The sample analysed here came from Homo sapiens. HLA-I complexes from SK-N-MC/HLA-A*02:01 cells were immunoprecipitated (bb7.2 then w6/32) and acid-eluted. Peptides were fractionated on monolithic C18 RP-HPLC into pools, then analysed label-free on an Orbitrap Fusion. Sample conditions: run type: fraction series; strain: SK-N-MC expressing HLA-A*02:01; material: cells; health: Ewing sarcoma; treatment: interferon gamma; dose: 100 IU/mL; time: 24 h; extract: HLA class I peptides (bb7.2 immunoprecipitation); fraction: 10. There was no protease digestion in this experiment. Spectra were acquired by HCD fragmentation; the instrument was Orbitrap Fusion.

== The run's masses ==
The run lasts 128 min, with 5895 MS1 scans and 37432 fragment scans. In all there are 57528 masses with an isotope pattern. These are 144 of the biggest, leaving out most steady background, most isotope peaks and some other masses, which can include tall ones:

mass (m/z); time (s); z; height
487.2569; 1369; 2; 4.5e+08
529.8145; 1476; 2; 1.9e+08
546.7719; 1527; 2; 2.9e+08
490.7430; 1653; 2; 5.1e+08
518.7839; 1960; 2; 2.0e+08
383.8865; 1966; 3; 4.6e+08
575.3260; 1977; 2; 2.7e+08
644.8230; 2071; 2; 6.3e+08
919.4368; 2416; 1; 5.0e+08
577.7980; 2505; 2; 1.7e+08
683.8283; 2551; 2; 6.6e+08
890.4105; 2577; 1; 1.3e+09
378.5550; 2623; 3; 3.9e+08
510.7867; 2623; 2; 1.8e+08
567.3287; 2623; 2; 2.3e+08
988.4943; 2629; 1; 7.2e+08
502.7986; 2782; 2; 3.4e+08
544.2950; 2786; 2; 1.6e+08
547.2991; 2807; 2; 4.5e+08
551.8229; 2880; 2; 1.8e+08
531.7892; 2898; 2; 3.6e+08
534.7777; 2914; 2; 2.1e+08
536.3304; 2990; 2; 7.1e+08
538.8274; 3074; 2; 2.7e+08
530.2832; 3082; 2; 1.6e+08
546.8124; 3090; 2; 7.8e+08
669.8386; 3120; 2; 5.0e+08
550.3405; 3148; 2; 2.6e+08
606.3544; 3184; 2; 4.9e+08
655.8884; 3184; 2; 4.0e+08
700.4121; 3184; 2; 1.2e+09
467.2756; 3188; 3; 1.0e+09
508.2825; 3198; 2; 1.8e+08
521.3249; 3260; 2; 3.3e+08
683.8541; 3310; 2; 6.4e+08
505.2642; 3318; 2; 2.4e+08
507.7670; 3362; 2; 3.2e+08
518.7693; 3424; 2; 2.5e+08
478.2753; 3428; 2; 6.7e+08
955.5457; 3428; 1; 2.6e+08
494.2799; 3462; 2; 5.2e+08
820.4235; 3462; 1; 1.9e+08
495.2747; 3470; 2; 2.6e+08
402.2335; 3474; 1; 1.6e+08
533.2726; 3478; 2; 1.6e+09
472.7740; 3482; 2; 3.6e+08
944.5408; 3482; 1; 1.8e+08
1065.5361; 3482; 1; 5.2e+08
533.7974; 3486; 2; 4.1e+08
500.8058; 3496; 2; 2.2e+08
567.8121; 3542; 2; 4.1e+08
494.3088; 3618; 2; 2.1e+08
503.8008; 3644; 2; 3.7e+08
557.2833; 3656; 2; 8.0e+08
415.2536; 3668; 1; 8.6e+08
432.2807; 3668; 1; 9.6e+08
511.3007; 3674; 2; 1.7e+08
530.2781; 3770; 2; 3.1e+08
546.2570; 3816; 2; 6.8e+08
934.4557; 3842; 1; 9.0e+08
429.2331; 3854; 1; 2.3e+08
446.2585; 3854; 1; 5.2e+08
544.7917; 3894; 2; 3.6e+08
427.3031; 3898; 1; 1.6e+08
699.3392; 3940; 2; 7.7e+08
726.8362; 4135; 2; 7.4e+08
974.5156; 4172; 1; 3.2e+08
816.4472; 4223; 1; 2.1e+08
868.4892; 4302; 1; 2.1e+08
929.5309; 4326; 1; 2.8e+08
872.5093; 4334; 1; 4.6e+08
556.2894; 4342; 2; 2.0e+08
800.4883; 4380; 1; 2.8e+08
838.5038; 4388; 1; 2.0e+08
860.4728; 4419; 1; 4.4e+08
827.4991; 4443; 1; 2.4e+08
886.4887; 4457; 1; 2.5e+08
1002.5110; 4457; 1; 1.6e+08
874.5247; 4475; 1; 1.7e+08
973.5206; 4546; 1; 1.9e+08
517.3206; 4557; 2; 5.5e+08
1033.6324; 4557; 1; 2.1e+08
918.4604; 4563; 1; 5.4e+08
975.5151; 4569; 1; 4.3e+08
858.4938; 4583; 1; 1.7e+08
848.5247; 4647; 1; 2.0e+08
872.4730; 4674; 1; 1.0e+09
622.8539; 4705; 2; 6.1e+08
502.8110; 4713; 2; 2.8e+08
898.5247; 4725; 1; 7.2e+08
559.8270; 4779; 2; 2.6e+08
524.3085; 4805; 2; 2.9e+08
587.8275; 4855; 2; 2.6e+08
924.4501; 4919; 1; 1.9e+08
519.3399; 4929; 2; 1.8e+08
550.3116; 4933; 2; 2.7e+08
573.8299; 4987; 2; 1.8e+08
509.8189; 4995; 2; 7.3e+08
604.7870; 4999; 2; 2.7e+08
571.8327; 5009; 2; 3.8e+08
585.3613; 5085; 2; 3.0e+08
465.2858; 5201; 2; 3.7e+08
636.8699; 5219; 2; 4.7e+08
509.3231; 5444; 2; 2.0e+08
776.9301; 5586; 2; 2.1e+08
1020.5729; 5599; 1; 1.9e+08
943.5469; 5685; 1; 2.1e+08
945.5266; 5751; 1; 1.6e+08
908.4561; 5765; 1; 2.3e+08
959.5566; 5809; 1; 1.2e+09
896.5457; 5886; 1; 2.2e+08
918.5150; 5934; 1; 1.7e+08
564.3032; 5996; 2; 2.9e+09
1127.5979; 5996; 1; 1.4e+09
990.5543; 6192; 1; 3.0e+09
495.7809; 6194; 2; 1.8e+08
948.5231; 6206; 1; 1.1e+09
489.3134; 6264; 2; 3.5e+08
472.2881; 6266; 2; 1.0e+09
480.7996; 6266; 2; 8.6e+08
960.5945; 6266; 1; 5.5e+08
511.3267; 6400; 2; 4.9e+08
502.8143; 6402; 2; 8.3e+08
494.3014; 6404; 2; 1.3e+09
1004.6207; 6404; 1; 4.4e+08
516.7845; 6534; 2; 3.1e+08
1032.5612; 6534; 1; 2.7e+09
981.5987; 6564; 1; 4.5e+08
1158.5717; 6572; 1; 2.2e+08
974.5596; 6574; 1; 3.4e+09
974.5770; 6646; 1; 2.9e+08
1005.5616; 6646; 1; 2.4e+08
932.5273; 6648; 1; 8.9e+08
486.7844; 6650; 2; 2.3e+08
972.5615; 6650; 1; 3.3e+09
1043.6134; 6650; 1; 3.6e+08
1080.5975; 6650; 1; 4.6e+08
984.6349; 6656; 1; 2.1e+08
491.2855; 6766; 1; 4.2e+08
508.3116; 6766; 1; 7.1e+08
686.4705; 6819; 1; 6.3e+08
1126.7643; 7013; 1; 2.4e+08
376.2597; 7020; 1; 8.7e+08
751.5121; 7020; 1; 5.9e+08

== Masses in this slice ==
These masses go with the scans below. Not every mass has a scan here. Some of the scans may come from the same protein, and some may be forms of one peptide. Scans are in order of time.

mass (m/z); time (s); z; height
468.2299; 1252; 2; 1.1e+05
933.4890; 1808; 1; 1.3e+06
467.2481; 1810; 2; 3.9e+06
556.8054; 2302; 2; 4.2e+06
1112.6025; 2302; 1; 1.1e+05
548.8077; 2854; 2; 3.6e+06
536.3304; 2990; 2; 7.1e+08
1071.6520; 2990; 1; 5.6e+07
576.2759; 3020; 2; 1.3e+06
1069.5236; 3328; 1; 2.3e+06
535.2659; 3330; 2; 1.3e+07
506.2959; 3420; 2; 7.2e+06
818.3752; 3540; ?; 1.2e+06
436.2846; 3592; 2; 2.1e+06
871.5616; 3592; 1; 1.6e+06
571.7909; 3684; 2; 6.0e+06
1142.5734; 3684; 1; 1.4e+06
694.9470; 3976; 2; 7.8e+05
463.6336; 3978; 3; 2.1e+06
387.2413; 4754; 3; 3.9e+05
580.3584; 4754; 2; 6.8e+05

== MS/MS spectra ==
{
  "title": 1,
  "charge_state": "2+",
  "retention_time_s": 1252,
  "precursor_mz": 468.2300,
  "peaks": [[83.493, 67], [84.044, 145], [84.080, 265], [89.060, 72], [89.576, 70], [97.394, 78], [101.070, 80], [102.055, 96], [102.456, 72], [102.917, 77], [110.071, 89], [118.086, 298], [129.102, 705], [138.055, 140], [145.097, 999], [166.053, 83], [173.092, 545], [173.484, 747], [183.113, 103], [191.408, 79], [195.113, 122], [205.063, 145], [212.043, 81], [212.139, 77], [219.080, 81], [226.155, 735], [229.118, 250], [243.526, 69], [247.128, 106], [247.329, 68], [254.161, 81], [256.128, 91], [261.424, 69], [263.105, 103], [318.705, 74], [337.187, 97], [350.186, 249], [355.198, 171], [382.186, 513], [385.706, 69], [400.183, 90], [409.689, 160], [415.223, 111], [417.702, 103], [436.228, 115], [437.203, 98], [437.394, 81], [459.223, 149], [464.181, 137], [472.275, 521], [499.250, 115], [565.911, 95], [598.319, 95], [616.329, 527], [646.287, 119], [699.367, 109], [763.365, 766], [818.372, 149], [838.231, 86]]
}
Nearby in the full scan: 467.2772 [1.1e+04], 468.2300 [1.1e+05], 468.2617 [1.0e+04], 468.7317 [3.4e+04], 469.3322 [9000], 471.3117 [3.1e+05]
Proposed peptide: TAM(ox)GSPKEV 95%
From: Tenascin (TNC, P24821)
Assigned peaks:
mz,ion
118.086,y1
247.128,y2
472.275,y4
616.329,y6
763.365,y7
382.186,y7++
417.702,y8++
173.092,b2
464.181,b5
818.372,b8
409.689,b8++
229.118,y2-H2O
598.319,y6-H2O
699.367,y7-CH4SO
350.186,y7-CH4SO++
385.706,y8-CH4SO++
256.128,b3-CH4SO
400.183,b5-CH4SO
145.097,a2
436.228,precursor-CH4SO++
459.223,precursor-H2O++
205.063,int M(ox)G
219.080,int AM(ox)
226.155,int PK
337.187,int PKE-H2O
355.198,int PKE
84.044,imm(E-H2O)
84.080,imm(K-NH3)
102.055,imm(E)

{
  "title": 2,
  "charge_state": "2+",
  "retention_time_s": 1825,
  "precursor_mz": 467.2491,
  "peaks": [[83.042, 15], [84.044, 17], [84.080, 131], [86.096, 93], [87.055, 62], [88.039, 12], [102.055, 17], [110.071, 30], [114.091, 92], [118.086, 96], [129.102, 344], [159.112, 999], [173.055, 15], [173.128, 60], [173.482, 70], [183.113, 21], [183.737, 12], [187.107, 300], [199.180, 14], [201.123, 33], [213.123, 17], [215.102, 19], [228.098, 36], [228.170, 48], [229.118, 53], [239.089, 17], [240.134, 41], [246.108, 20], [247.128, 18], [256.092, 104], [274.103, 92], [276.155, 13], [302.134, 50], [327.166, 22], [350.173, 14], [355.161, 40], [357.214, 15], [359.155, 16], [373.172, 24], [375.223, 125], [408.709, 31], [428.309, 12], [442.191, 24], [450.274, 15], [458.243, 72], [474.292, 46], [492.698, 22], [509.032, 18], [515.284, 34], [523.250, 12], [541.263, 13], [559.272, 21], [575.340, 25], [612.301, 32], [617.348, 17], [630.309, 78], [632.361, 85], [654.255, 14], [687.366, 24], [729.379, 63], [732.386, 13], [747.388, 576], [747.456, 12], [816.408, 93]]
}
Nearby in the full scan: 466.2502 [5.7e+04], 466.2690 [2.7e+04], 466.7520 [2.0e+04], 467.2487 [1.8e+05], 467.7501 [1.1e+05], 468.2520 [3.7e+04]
Proposed peptide: SVDGTVKEV 99%
From: Tenascin (TNC, P24821)
Assigned peaks:
mz,ion
118.086,y1
247.128,y2
375.223,y3
474.292,y4
575.340,y5
632.361,y6
747.388,y7
187.107,b2
302.134,b3
359.155,b4
559.272,b6
687.366,b7
816.408,b8
408.709,b8++
229.118,y2-H2O
357.214,y3-H2O
729.379,y7-H2O
442.191,b5-H2O
541.263,b6-H2O
159.112,a2
458.243,precursor-H2O++
173.055,int DG
173.128,int TV-CO
183.113,int TV-H2O
201.123,int TV
215.102,int VD
228.170,int VK
256.092,int DGT-H2O
274.103,int DGT
373.172,int VDGT
84.044,imm(E-H2O)
84.080,imm(K-NH3)
88.039,imm(D)
102.055,imm(E)

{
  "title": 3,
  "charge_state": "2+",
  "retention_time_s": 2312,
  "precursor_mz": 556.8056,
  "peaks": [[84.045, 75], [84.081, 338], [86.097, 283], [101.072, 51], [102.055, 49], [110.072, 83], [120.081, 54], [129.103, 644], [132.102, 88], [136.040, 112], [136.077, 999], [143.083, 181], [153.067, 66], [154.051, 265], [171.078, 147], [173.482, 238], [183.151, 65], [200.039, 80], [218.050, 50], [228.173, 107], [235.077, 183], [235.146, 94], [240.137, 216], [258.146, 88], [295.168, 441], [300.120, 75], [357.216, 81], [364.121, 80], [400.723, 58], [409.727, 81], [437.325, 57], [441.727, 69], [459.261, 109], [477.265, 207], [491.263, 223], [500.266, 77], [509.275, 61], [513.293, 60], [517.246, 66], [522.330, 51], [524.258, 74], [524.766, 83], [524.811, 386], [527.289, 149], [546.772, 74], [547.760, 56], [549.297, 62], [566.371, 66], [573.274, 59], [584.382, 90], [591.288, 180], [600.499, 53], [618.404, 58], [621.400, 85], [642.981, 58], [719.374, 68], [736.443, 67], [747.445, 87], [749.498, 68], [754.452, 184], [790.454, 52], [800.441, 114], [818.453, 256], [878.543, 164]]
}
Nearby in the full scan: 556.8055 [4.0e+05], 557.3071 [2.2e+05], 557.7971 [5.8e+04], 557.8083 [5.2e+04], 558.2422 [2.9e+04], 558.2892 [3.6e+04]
Proposed peptide: SM(ox)EKVKVYL 99%
From: Kinesin-like protein KIF20A (KIF20A, O95235)
Assigned peaks:
mz,ion
132.102,y1
295.168,y2
522.330,y4
621.400,y5
749.498,y6
878.543,y7
513.293,y8++
235.077,b2
364.121,b3
591.288,b5
719.374,b6
818.453,b7
409.727,b7++
491.263,b8++
171.078,b2-CH4SO
300.120,b3-CH4SO
527.289,b5-CH4SO
573.274,b5-H2O
754.452,b7-CH4SO
800.441,b7-H2O
400.723,b7-H2O++
790.454,a7
524.811,precursor-CH4SO++
357.216,int EKV
84.045,imm(E-H2O)
84.081,imm(K-NH3)
86.097,imm(L/I)
102.055,imm(E)
136.077,imm(Y)

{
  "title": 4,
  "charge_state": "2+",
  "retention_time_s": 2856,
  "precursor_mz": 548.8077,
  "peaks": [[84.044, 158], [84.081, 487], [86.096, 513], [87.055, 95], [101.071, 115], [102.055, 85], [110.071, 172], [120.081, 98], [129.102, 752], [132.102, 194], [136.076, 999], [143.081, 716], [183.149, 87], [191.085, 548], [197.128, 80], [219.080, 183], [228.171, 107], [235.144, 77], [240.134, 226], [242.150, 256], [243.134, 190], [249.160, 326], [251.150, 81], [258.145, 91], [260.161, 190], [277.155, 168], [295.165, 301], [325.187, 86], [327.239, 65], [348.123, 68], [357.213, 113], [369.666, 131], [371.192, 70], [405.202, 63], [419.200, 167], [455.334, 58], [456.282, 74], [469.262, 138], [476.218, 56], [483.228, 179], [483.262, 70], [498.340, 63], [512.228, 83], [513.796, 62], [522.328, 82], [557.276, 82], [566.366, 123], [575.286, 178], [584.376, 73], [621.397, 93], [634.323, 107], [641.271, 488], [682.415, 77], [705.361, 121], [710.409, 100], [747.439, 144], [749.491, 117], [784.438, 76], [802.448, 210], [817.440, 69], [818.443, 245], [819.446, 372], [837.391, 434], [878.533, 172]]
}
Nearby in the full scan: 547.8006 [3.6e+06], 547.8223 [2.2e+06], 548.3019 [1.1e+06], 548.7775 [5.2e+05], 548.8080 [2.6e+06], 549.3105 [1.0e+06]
Against scan 3, this peptide measures about 16.00 Da lighter. Shared peaks include that scan's y1, y2, y4, y5, y6 and y7. Moved by the same mass, divided by the ion's charge: scan 3's b2 to 219.080, b3 to 348.123, b5 to 575.286, b7 to 802.448, b8++ to 483.262.
Proposed peptide: SMEKVKVYL 99%
From: Kinesin-like protein KIF20A (KIF20A, O95235)
Assigned peaks:
mz,ion
132.102,y1
295.165,y2
522.328,y4
621.397,y5
749.491,y6
878.533,y7
219.080,b2
348.123,b3
476.218,b4
575.286,b5
802.448,b7
483.262,b8++
277.155,y2-H2O
557.276,b5-H2O
784.438,b7-H2O
191.085,a2
327.239,int VKV
357.213,int EKV
455.334,int KVKV
84.044,imm(E-H2O)
84.081,imm(K-NH3)
86.096,imm(L/I)
102.055,imm(E)
136.076,imm(Y)

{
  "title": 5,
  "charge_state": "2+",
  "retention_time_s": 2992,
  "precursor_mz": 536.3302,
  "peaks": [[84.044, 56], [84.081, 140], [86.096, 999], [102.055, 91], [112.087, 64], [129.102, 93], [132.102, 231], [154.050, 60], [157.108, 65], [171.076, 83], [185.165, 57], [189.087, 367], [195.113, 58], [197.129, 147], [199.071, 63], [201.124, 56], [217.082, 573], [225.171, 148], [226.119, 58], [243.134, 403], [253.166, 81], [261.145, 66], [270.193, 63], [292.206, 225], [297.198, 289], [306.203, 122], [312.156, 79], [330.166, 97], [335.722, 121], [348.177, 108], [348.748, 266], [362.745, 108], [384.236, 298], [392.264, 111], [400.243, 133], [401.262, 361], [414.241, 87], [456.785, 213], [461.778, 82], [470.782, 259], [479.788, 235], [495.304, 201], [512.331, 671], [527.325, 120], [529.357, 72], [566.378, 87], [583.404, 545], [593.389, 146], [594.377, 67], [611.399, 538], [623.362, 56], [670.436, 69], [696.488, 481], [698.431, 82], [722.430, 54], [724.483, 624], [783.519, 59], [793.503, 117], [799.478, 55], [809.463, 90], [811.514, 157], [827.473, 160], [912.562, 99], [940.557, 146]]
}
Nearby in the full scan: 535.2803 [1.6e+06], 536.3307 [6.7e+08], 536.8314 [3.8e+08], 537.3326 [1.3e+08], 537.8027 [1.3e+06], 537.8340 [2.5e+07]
Proposed peptide: RLNKVISEL 99%
From: Large ribosomal subunit protein P2 (RPLP2, P05387)
Assigned peaks:
mz,ion
132.102,y1
261.145,y2
348.177,y3
270.193,b2
384.236,b3
512.331,b4
611.399,b5
306.203,b5++
724.483,b6
362.745,b6++
811.514,b7
940.557,b8
470.782,b8++
243.134,y2-H2O
330.166,y3-H2O
253.166,b2-NH3
495.304,b4-NH3
593.389,b5-H2O
594.377,b5-NH3
297.198,b5-H2O++
793.503,b7-H2O
461.778,b8-H2O++
583.404,a5
696.488,a6
783.519,a7
912.562,a8
527.325,precursor-H2O++
189.087,int SE-CO
199.071,int SE-H2O
201.124,int IS
217.082,int SE
84.044,imm(E-H2O)
84.081,imm(K-NH3)
86.096,imm(L/I)
102.055,imm(E)
112.087,imm(R-NH3)

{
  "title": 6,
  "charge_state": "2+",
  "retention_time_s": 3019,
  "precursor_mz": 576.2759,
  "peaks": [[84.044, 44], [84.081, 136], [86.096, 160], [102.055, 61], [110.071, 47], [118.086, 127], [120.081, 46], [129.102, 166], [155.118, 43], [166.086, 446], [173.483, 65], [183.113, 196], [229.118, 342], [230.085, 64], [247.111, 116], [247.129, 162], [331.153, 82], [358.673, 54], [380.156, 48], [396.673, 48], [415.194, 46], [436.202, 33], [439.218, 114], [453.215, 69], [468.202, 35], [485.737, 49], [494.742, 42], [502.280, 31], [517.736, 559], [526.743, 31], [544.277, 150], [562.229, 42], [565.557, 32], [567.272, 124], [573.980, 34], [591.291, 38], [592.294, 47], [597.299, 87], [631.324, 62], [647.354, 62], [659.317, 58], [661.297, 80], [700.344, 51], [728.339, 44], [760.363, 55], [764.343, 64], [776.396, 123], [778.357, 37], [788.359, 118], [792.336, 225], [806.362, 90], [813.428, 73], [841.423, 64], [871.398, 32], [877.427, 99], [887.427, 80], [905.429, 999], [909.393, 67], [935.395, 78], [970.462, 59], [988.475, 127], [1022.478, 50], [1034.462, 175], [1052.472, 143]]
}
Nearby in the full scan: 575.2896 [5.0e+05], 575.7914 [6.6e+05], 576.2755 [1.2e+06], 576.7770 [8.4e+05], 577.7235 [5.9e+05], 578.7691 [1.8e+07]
Proposed peptide: VM(ox)EERMIEV 99%
From: Ninein (NIN, Q8N4C6)
Assigned peaks:
mz,ion
118.086,y1
247.129,y2
647.354,y5
776.396,y6
1052.472,y8
526.743,y8++
247.111,b2
661.297,b5
331.153,b5++
792.336,b6
396.673,b6++
905.429,b7
453.215,b7++
1034.462,b8
517.736,b8++
229.118,y2-H2O
988.475,y8-CH4SO
494.742,y8-CH4SO++
183.113,b2-CH4SO
597.299,b5-CH4SO
728.339,b6-CH4SO
841.423,b7-CH4SO
970.462,b8-CH4SO
764.343,a6
877.427,a7
544.277,precursor-CH4SO++
567.272,precursor-H2O++
415.194,int EER
562.229,int M(ox)EER
84.044,imm(E-H2O)
86.096,imm(L/I)
102.055,imm(E)

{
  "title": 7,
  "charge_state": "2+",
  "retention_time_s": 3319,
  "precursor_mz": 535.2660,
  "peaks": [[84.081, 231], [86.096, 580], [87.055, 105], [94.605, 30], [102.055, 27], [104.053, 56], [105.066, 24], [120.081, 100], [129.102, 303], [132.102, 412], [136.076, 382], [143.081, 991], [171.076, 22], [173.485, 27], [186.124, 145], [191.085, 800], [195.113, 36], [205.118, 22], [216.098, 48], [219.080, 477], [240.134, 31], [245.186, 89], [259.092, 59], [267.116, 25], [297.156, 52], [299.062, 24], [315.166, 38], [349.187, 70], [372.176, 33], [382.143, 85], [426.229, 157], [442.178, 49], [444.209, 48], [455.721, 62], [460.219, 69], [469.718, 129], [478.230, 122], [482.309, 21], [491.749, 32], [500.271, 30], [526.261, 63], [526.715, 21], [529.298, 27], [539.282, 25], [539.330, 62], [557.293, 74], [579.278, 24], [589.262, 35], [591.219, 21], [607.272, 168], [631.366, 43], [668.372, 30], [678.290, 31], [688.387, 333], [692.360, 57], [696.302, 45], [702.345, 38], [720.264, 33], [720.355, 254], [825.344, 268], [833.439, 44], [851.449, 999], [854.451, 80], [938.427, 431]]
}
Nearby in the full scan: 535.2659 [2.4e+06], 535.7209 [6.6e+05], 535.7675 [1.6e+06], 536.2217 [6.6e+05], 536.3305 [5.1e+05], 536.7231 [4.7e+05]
Proposed peptide: SMYGKEELL 99%
From: Kinesin-like protein KIF20A (KIF20A, O95235)
Assigned peaks:
mz,ion
132.102,y1
245.186,y2
631.366,y5
688.387,y6
851.449,y7
426.229,y7++
491.749,y8++
219.080,b2
382.143,b3
696.302,b6
825.344,b7
938.427,b8
469.718,b8++
833.439,y7-H2O
678.290,b6-H2O
191.085,a2
526.261,precursor-H2O++
186.124,int GK
259.092,int EE
297.156,int GKE-H2O
315.166,int GKE
349.187,int YGK
372.176,int EEL
444.209,int GKEE
478.230,int YGKE
500.271,int KEEL
84.081,imm(K-NH3)
86.096,imm(L/I)
102.055,imm(E)
104.053,imm(M)
136.076,imm(Y)

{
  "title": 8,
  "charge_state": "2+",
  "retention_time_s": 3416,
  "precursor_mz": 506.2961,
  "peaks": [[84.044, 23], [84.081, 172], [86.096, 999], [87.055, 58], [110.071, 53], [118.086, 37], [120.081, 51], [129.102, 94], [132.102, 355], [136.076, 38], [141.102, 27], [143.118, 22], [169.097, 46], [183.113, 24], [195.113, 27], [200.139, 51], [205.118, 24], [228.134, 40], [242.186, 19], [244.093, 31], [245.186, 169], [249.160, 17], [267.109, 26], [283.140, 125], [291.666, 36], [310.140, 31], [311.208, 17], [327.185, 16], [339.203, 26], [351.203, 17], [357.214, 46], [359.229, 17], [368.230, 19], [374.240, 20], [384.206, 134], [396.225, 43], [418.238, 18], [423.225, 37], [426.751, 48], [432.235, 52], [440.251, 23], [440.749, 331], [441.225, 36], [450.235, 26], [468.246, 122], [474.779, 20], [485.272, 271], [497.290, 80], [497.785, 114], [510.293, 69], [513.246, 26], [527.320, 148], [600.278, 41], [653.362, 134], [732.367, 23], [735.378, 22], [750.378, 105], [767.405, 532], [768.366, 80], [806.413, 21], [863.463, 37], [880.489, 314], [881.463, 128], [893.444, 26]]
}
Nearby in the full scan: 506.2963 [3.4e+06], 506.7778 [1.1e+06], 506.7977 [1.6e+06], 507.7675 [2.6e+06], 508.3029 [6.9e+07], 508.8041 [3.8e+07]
Proposed peptide: KLDQPANLL 99%
From: Eukaryotic translation initiation factor 4 gamma 3 (EIF4G3, O43432)
Assigned peaks:
mz,ion
132.102,y1
245.186,y2
359.229,y3
527.320,y5
242.186,b2
357.214,b3
485.272,b4
291.666,b5++
653.362,b6
327.185,b6++
767.405,b7
384.206,b7++
880.489,b8
440.749,b8++
510.293,y5-NH3
339.203,b3-H2O
468.246,b4-NH3
750.378,b7-NH3
863.463,b8-NH3
432.235,b8-NH3++
497.290,precursor-H2O++
497.785,precursor-NH3++
141.102,int PA-CO
169.097,int PA
200.139,int NL-CO
228.134,int NL
244.093,int DQ
283.140,int PAN
396.225,int PANL
84.044,imm(Q-NH3)
84.081,imm(K-NH3)
86.096,imm(L/I)
87.055,imm(N)

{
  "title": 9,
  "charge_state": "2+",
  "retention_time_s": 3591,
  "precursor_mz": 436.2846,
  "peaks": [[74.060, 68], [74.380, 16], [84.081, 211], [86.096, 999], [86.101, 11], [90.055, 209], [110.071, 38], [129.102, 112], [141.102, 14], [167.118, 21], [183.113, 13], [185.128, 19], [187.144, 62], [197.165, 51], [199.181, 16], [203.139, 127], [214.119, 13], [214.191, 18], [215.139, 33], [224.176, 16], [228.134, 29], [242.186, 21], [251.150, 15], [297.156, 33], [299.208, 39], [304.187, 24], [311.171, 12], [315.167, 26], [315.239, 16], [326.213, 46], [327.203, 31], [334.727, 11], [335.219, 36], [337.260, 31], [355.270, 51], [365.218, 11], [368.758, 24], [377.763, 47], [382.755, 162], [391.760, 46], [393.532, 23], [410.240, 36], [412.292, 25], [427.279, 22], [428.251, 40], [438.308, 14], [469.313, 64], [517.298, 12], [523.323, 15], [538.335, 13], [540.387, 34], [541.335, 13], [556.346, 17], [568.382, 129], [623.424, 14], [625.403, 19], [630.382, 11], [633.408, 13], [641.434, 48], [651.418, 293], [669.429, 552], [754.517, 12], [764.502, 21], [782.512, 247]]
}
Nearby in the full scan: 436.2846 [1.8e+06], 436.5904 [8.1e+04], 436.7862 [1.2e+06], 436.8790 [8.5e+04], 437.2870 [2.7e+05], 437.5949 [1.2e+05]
Proposed peptide: KLLGGVTIA 99%
From: Histone H2AX (H2AX, P16104) (or a close relative)
Assigned peaks:
mz,ion
90.055,y1
203.139,y2
304.187,y3
517.298,y6
630.382,y7
242.186,b2
355.270,b3
412.292,b4
469.313,b5
568.382,b6
669.429,b7
335.219,b7++
782.512,b8
391.760,b8++
185.128,y2-H2O
224.176,b2-H2O
337.260,b3-H2O
651.418,b7-H2O
326.213,b7-H2O++
764.502,b8-H2O
382.755,b8-H2O++
214.191,a2
540.387,a6
641.434,a7
754.517,a8
427.279,precursor-H2O++
187.144,int TI-CO
214.119,int GGV
215.139,int TI
228.134,int LGG
315.167,int GGVT
327.203,int LGGV
74.060,imm(T)
84.081,imm(K-NH3)
86.096,imm(L/I)

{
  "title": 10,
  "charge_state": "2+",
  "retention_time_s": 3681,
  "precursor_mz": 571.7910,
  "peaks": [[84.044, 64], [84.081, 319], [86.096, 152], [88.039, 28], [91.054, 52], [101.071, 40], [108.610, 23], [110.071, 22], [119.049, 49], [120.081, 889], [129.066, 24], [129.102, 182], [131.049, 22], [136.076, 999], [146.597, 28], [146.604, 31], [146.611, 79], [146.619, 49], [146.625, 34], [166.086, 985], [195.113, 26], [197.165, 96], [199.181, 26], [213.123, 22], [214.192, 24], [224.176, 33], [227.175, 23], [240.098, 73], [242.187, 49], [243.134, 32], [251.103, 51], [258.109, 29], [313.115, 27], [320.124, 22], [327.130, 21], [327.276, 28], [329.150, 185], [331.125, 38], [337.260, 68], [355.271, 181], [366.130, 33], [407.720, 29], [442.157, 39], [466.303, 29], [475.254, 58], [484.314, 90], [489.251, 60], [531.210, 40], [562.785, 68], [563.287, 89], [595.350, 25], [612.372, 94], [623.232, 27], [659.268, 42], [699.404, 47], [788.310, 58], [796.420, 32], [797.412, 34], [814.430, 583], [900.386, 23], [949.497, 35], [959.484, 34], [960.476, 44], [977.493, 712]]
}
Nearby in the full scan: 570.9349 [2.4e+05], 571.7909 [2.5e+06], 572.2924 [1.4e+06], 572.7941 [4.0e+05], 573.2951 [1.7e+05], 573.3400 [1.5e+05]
Proposed peptide: KLIEQSDYF 99%
From: Kelch-like protein 42 (KLHL42, Q9P2K6)
Assigned peaks:
mz,ion
166.086,y1
329.150,y2
531.210,y4
659.268,y5
788.310,y6
242.187,b2
355.271,b3
484.314,b4
612.372,b5
699.404,b6
814.430,b7
407.720,b7++
977.493,b8
489.251,b8++
224.176,b2-H2O
337.260,b3-H2O
466.303,b4-H2O
595.350,b5-NH3
796.420,b7-H2O
797.412,b7-NH3
959.484,b8-H2O
960.476,b8-NH3
214.192,a2
327.276,a3
949.497,a8
562.785,precursor-H2O++
199.181,int LI-CO
227.175,int LI
240.098,int EQ-H2O
243.134,int IE
258.109,int EQ
313.115,int QSD-H2O
331.125,int QSD
366.130,int SDY
84.044,imm(E-H2O)
84.081,imm(K-NH3)
86.096,imm(L/I)
88.039,imm(D)
101.071,imm(Q)
120.081,imm(F)
136.076,imm(Y)
563.287,precursor-H2O++ iso1

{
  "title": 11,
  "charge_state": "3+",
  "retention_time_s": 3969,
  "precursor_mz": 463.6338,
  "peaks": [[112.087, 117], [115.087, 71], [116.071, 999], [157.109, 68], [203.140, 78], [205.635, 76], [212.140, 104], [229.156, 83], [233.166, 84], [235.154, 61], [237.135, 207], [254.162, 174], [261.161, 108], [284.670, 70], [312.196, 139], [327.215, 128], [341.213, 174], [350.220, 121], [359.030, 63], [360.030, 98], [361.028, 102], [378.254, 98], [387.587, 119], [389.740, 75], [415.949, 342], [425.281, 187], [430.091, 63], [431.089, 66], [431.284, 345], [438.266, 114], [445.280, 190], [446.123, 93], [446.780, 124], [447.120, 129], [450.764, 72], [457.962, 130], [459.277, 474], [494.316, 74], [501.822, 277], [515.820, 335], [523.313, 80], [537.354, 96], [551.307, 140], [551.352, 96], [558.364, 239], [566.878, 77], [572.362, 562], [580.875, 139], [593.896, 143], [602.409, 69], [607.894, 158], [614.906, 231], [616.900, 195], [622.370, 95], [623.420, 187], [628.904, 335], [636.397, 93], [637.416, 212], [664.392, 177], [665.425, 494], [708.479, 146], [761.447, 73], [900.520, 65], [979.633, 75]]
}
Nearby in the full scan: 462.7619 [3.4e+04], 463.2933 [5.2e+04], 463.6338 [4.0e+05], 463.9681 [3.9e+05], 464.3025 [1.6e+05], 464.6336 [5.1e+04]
Proposed peptide: RPRSALPRLLLP 99%
From: Frizzled-2 (FZD2, Q14332)
Assigned peaks:
mz,ion
116.071,y1
229.156,y2
708.479,y6
979.633,y9
327.215,y9+++
616.900,y11++
254.162,b2
205.635,b3++
284.670,b5++
341.213,b6++
389.740,b7++
580.875,b10++
637.416,b11++
607.894,y11-H2O++
237.135,b2-NH3
551.307,b5-NH3
664.392,b6-NH3
761.447,b7-NH3
459.277,b8-NH3++
515.820,b9-NH3++
572.362,b10-NH3++
628.904,b11-NH3++
457.962,precursor-NH3+++
622.370,int PRSALP
112.087,imm(R-NH3)

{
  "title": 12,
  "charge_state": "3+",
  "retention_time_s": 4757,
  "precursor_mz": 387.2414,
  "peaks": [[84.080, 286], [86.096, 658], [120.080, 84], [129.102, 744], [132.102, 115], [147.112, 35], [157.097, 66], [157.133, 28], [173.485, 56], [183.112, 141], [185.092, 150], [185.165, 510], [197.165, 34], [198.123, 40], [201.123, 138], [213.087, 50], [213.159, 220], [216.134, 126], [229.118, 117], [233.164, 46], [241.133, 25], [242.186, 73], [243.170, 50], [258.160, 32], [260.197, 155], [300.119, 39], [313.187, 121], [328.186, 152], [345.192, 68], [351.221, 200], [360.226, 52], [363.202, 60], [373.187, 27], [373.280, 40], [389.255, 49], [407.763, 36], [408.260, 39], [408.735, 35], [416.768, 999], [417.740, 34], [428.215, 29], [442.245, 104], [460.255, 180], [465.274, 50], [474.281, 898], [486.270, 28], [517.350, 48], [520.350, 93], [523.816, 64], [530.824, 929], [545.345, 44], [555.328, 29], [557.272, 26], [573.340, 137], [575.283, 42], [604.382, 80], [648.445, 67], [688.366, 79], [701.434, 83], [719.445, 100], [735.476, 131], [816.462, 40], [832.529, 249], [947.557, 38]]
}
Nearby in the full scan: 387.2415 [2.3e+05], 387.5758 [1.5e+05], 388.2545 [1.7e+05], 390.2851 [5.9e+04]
Proposed peptide: VLDPSKFLKI 99%
From: Eukaryotic translation initiation factor 4 gamma 3 (EIF4G3, O43432)
Assigned peaks:
mz,ion
132.102,y1
260.197,y2
373.280,y3
520.350,y4
648.445,y5
735.476,y6
832.529,y7
416.768,y7++
947.557,y8
474.281,y8++
530.824,y9++
213.159,b2
328.186,b3
242.186,y2-H2O
243.170,y2-NH3
407.763,y7-H2O++
465.274,y8-H2O++
442.245,b8-NH3++
185.165,a2
157.097,int PS-CO
185.092,int PS
198.123,int SK-H2O
201.123,int LD-CO
213.087,int DP
216.134,int SK
229.118,int LD
300.119,int DPS
313.187,int PSK
345.192,int SKF-H2O
363.202,int SKF
389.255,int KFL
428.215,int DPSK
460.255,int PSKF
517.350,int KFLK
573.340,int PSKFL
701.434,int PSKFLK
84.080,imm(K-NH3)
86.096,imm(L/I)
120.080,imm(F)

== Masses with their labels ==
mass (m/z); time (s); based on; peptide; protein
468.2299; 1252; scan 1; TAM(ox)GSPKEV; TNC
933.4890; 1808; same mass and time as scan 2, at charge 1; SVDGTVKEV; TNC
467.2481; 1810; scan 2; SVDGTVKEV; TNC
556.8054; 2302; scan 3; SM(ox)EKVKVYL; KIF20A
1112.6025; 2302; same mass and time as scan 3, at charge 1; SM(ox)EKVKVYL; KIF20A
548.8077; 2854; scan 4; SMEKVKVYL; KIF20A
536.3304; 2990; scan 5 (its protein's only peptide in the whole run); RLNKVISEL; RPLP2 (rests on one peptide)
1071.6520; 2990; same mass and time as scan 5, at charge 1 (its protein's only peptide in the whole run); RLNKVISEL; RPLP2 (rests on one peptide)
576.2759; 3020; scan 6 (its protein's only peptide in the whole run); VM(ox)EERMIEV; NIN (rests on one peptide)
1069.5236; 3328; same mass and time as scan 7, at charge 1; SMYGKEELL; KIF20A
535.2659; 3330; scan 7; SMYGKEELL; KIF20A
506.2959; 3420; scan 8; KLDQPANLL; EIF4G3
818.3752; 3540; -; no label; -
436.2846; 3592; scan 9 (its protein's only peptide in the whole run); KLLGGVTIA; H2AX (or a close relative) (rests on one peptide)
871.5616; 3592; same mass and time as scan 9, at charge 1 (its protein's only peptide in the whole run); KLLGGVTIA; H2AX (or a close relative) (rests on one peptide)
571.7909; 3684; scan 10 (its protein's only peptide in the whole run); KLIEQSDYF; KLHL42 (rests on one peptide)
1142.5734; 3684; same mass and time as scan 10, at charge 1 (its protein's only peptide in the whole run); KLIEQSDYF; KLHL42 (rests on one peptide)
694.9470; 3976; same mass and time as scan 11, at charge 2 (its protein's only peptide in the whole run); RPRSALPRLLLP; FZD2 (rests on one peptide)
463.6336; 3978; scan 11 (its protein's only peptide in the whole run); RPRSALPRLLLP; FZD2 (rests on one peptide)
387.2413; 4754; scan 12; VLDPSKFLKI; EIF4G3
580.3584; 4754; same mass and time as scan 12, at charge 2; VLDPSKFLKI; EIF4G3

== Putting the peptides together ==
- Scans 1 and 2: 2 peptides of Tenascin (TNC, P24821). These scans cover residues 1708-1716 and 1923-1931 of its 2201 residues.
- Scans 3, 4 and 7: 2 peptides of Kinesin-like protein KIF20A (KIF20A, O95235). These scans cover residues 61-69 and 556-564 of its 890 residues.
- Scans 8 and 12: 2 peptides of Eukaryotic translation initiation factor 4 gamma 3 (EIF4G3, O43432). These scans cover residues 1046-1055 and 1520-1528 of its 1585 residues.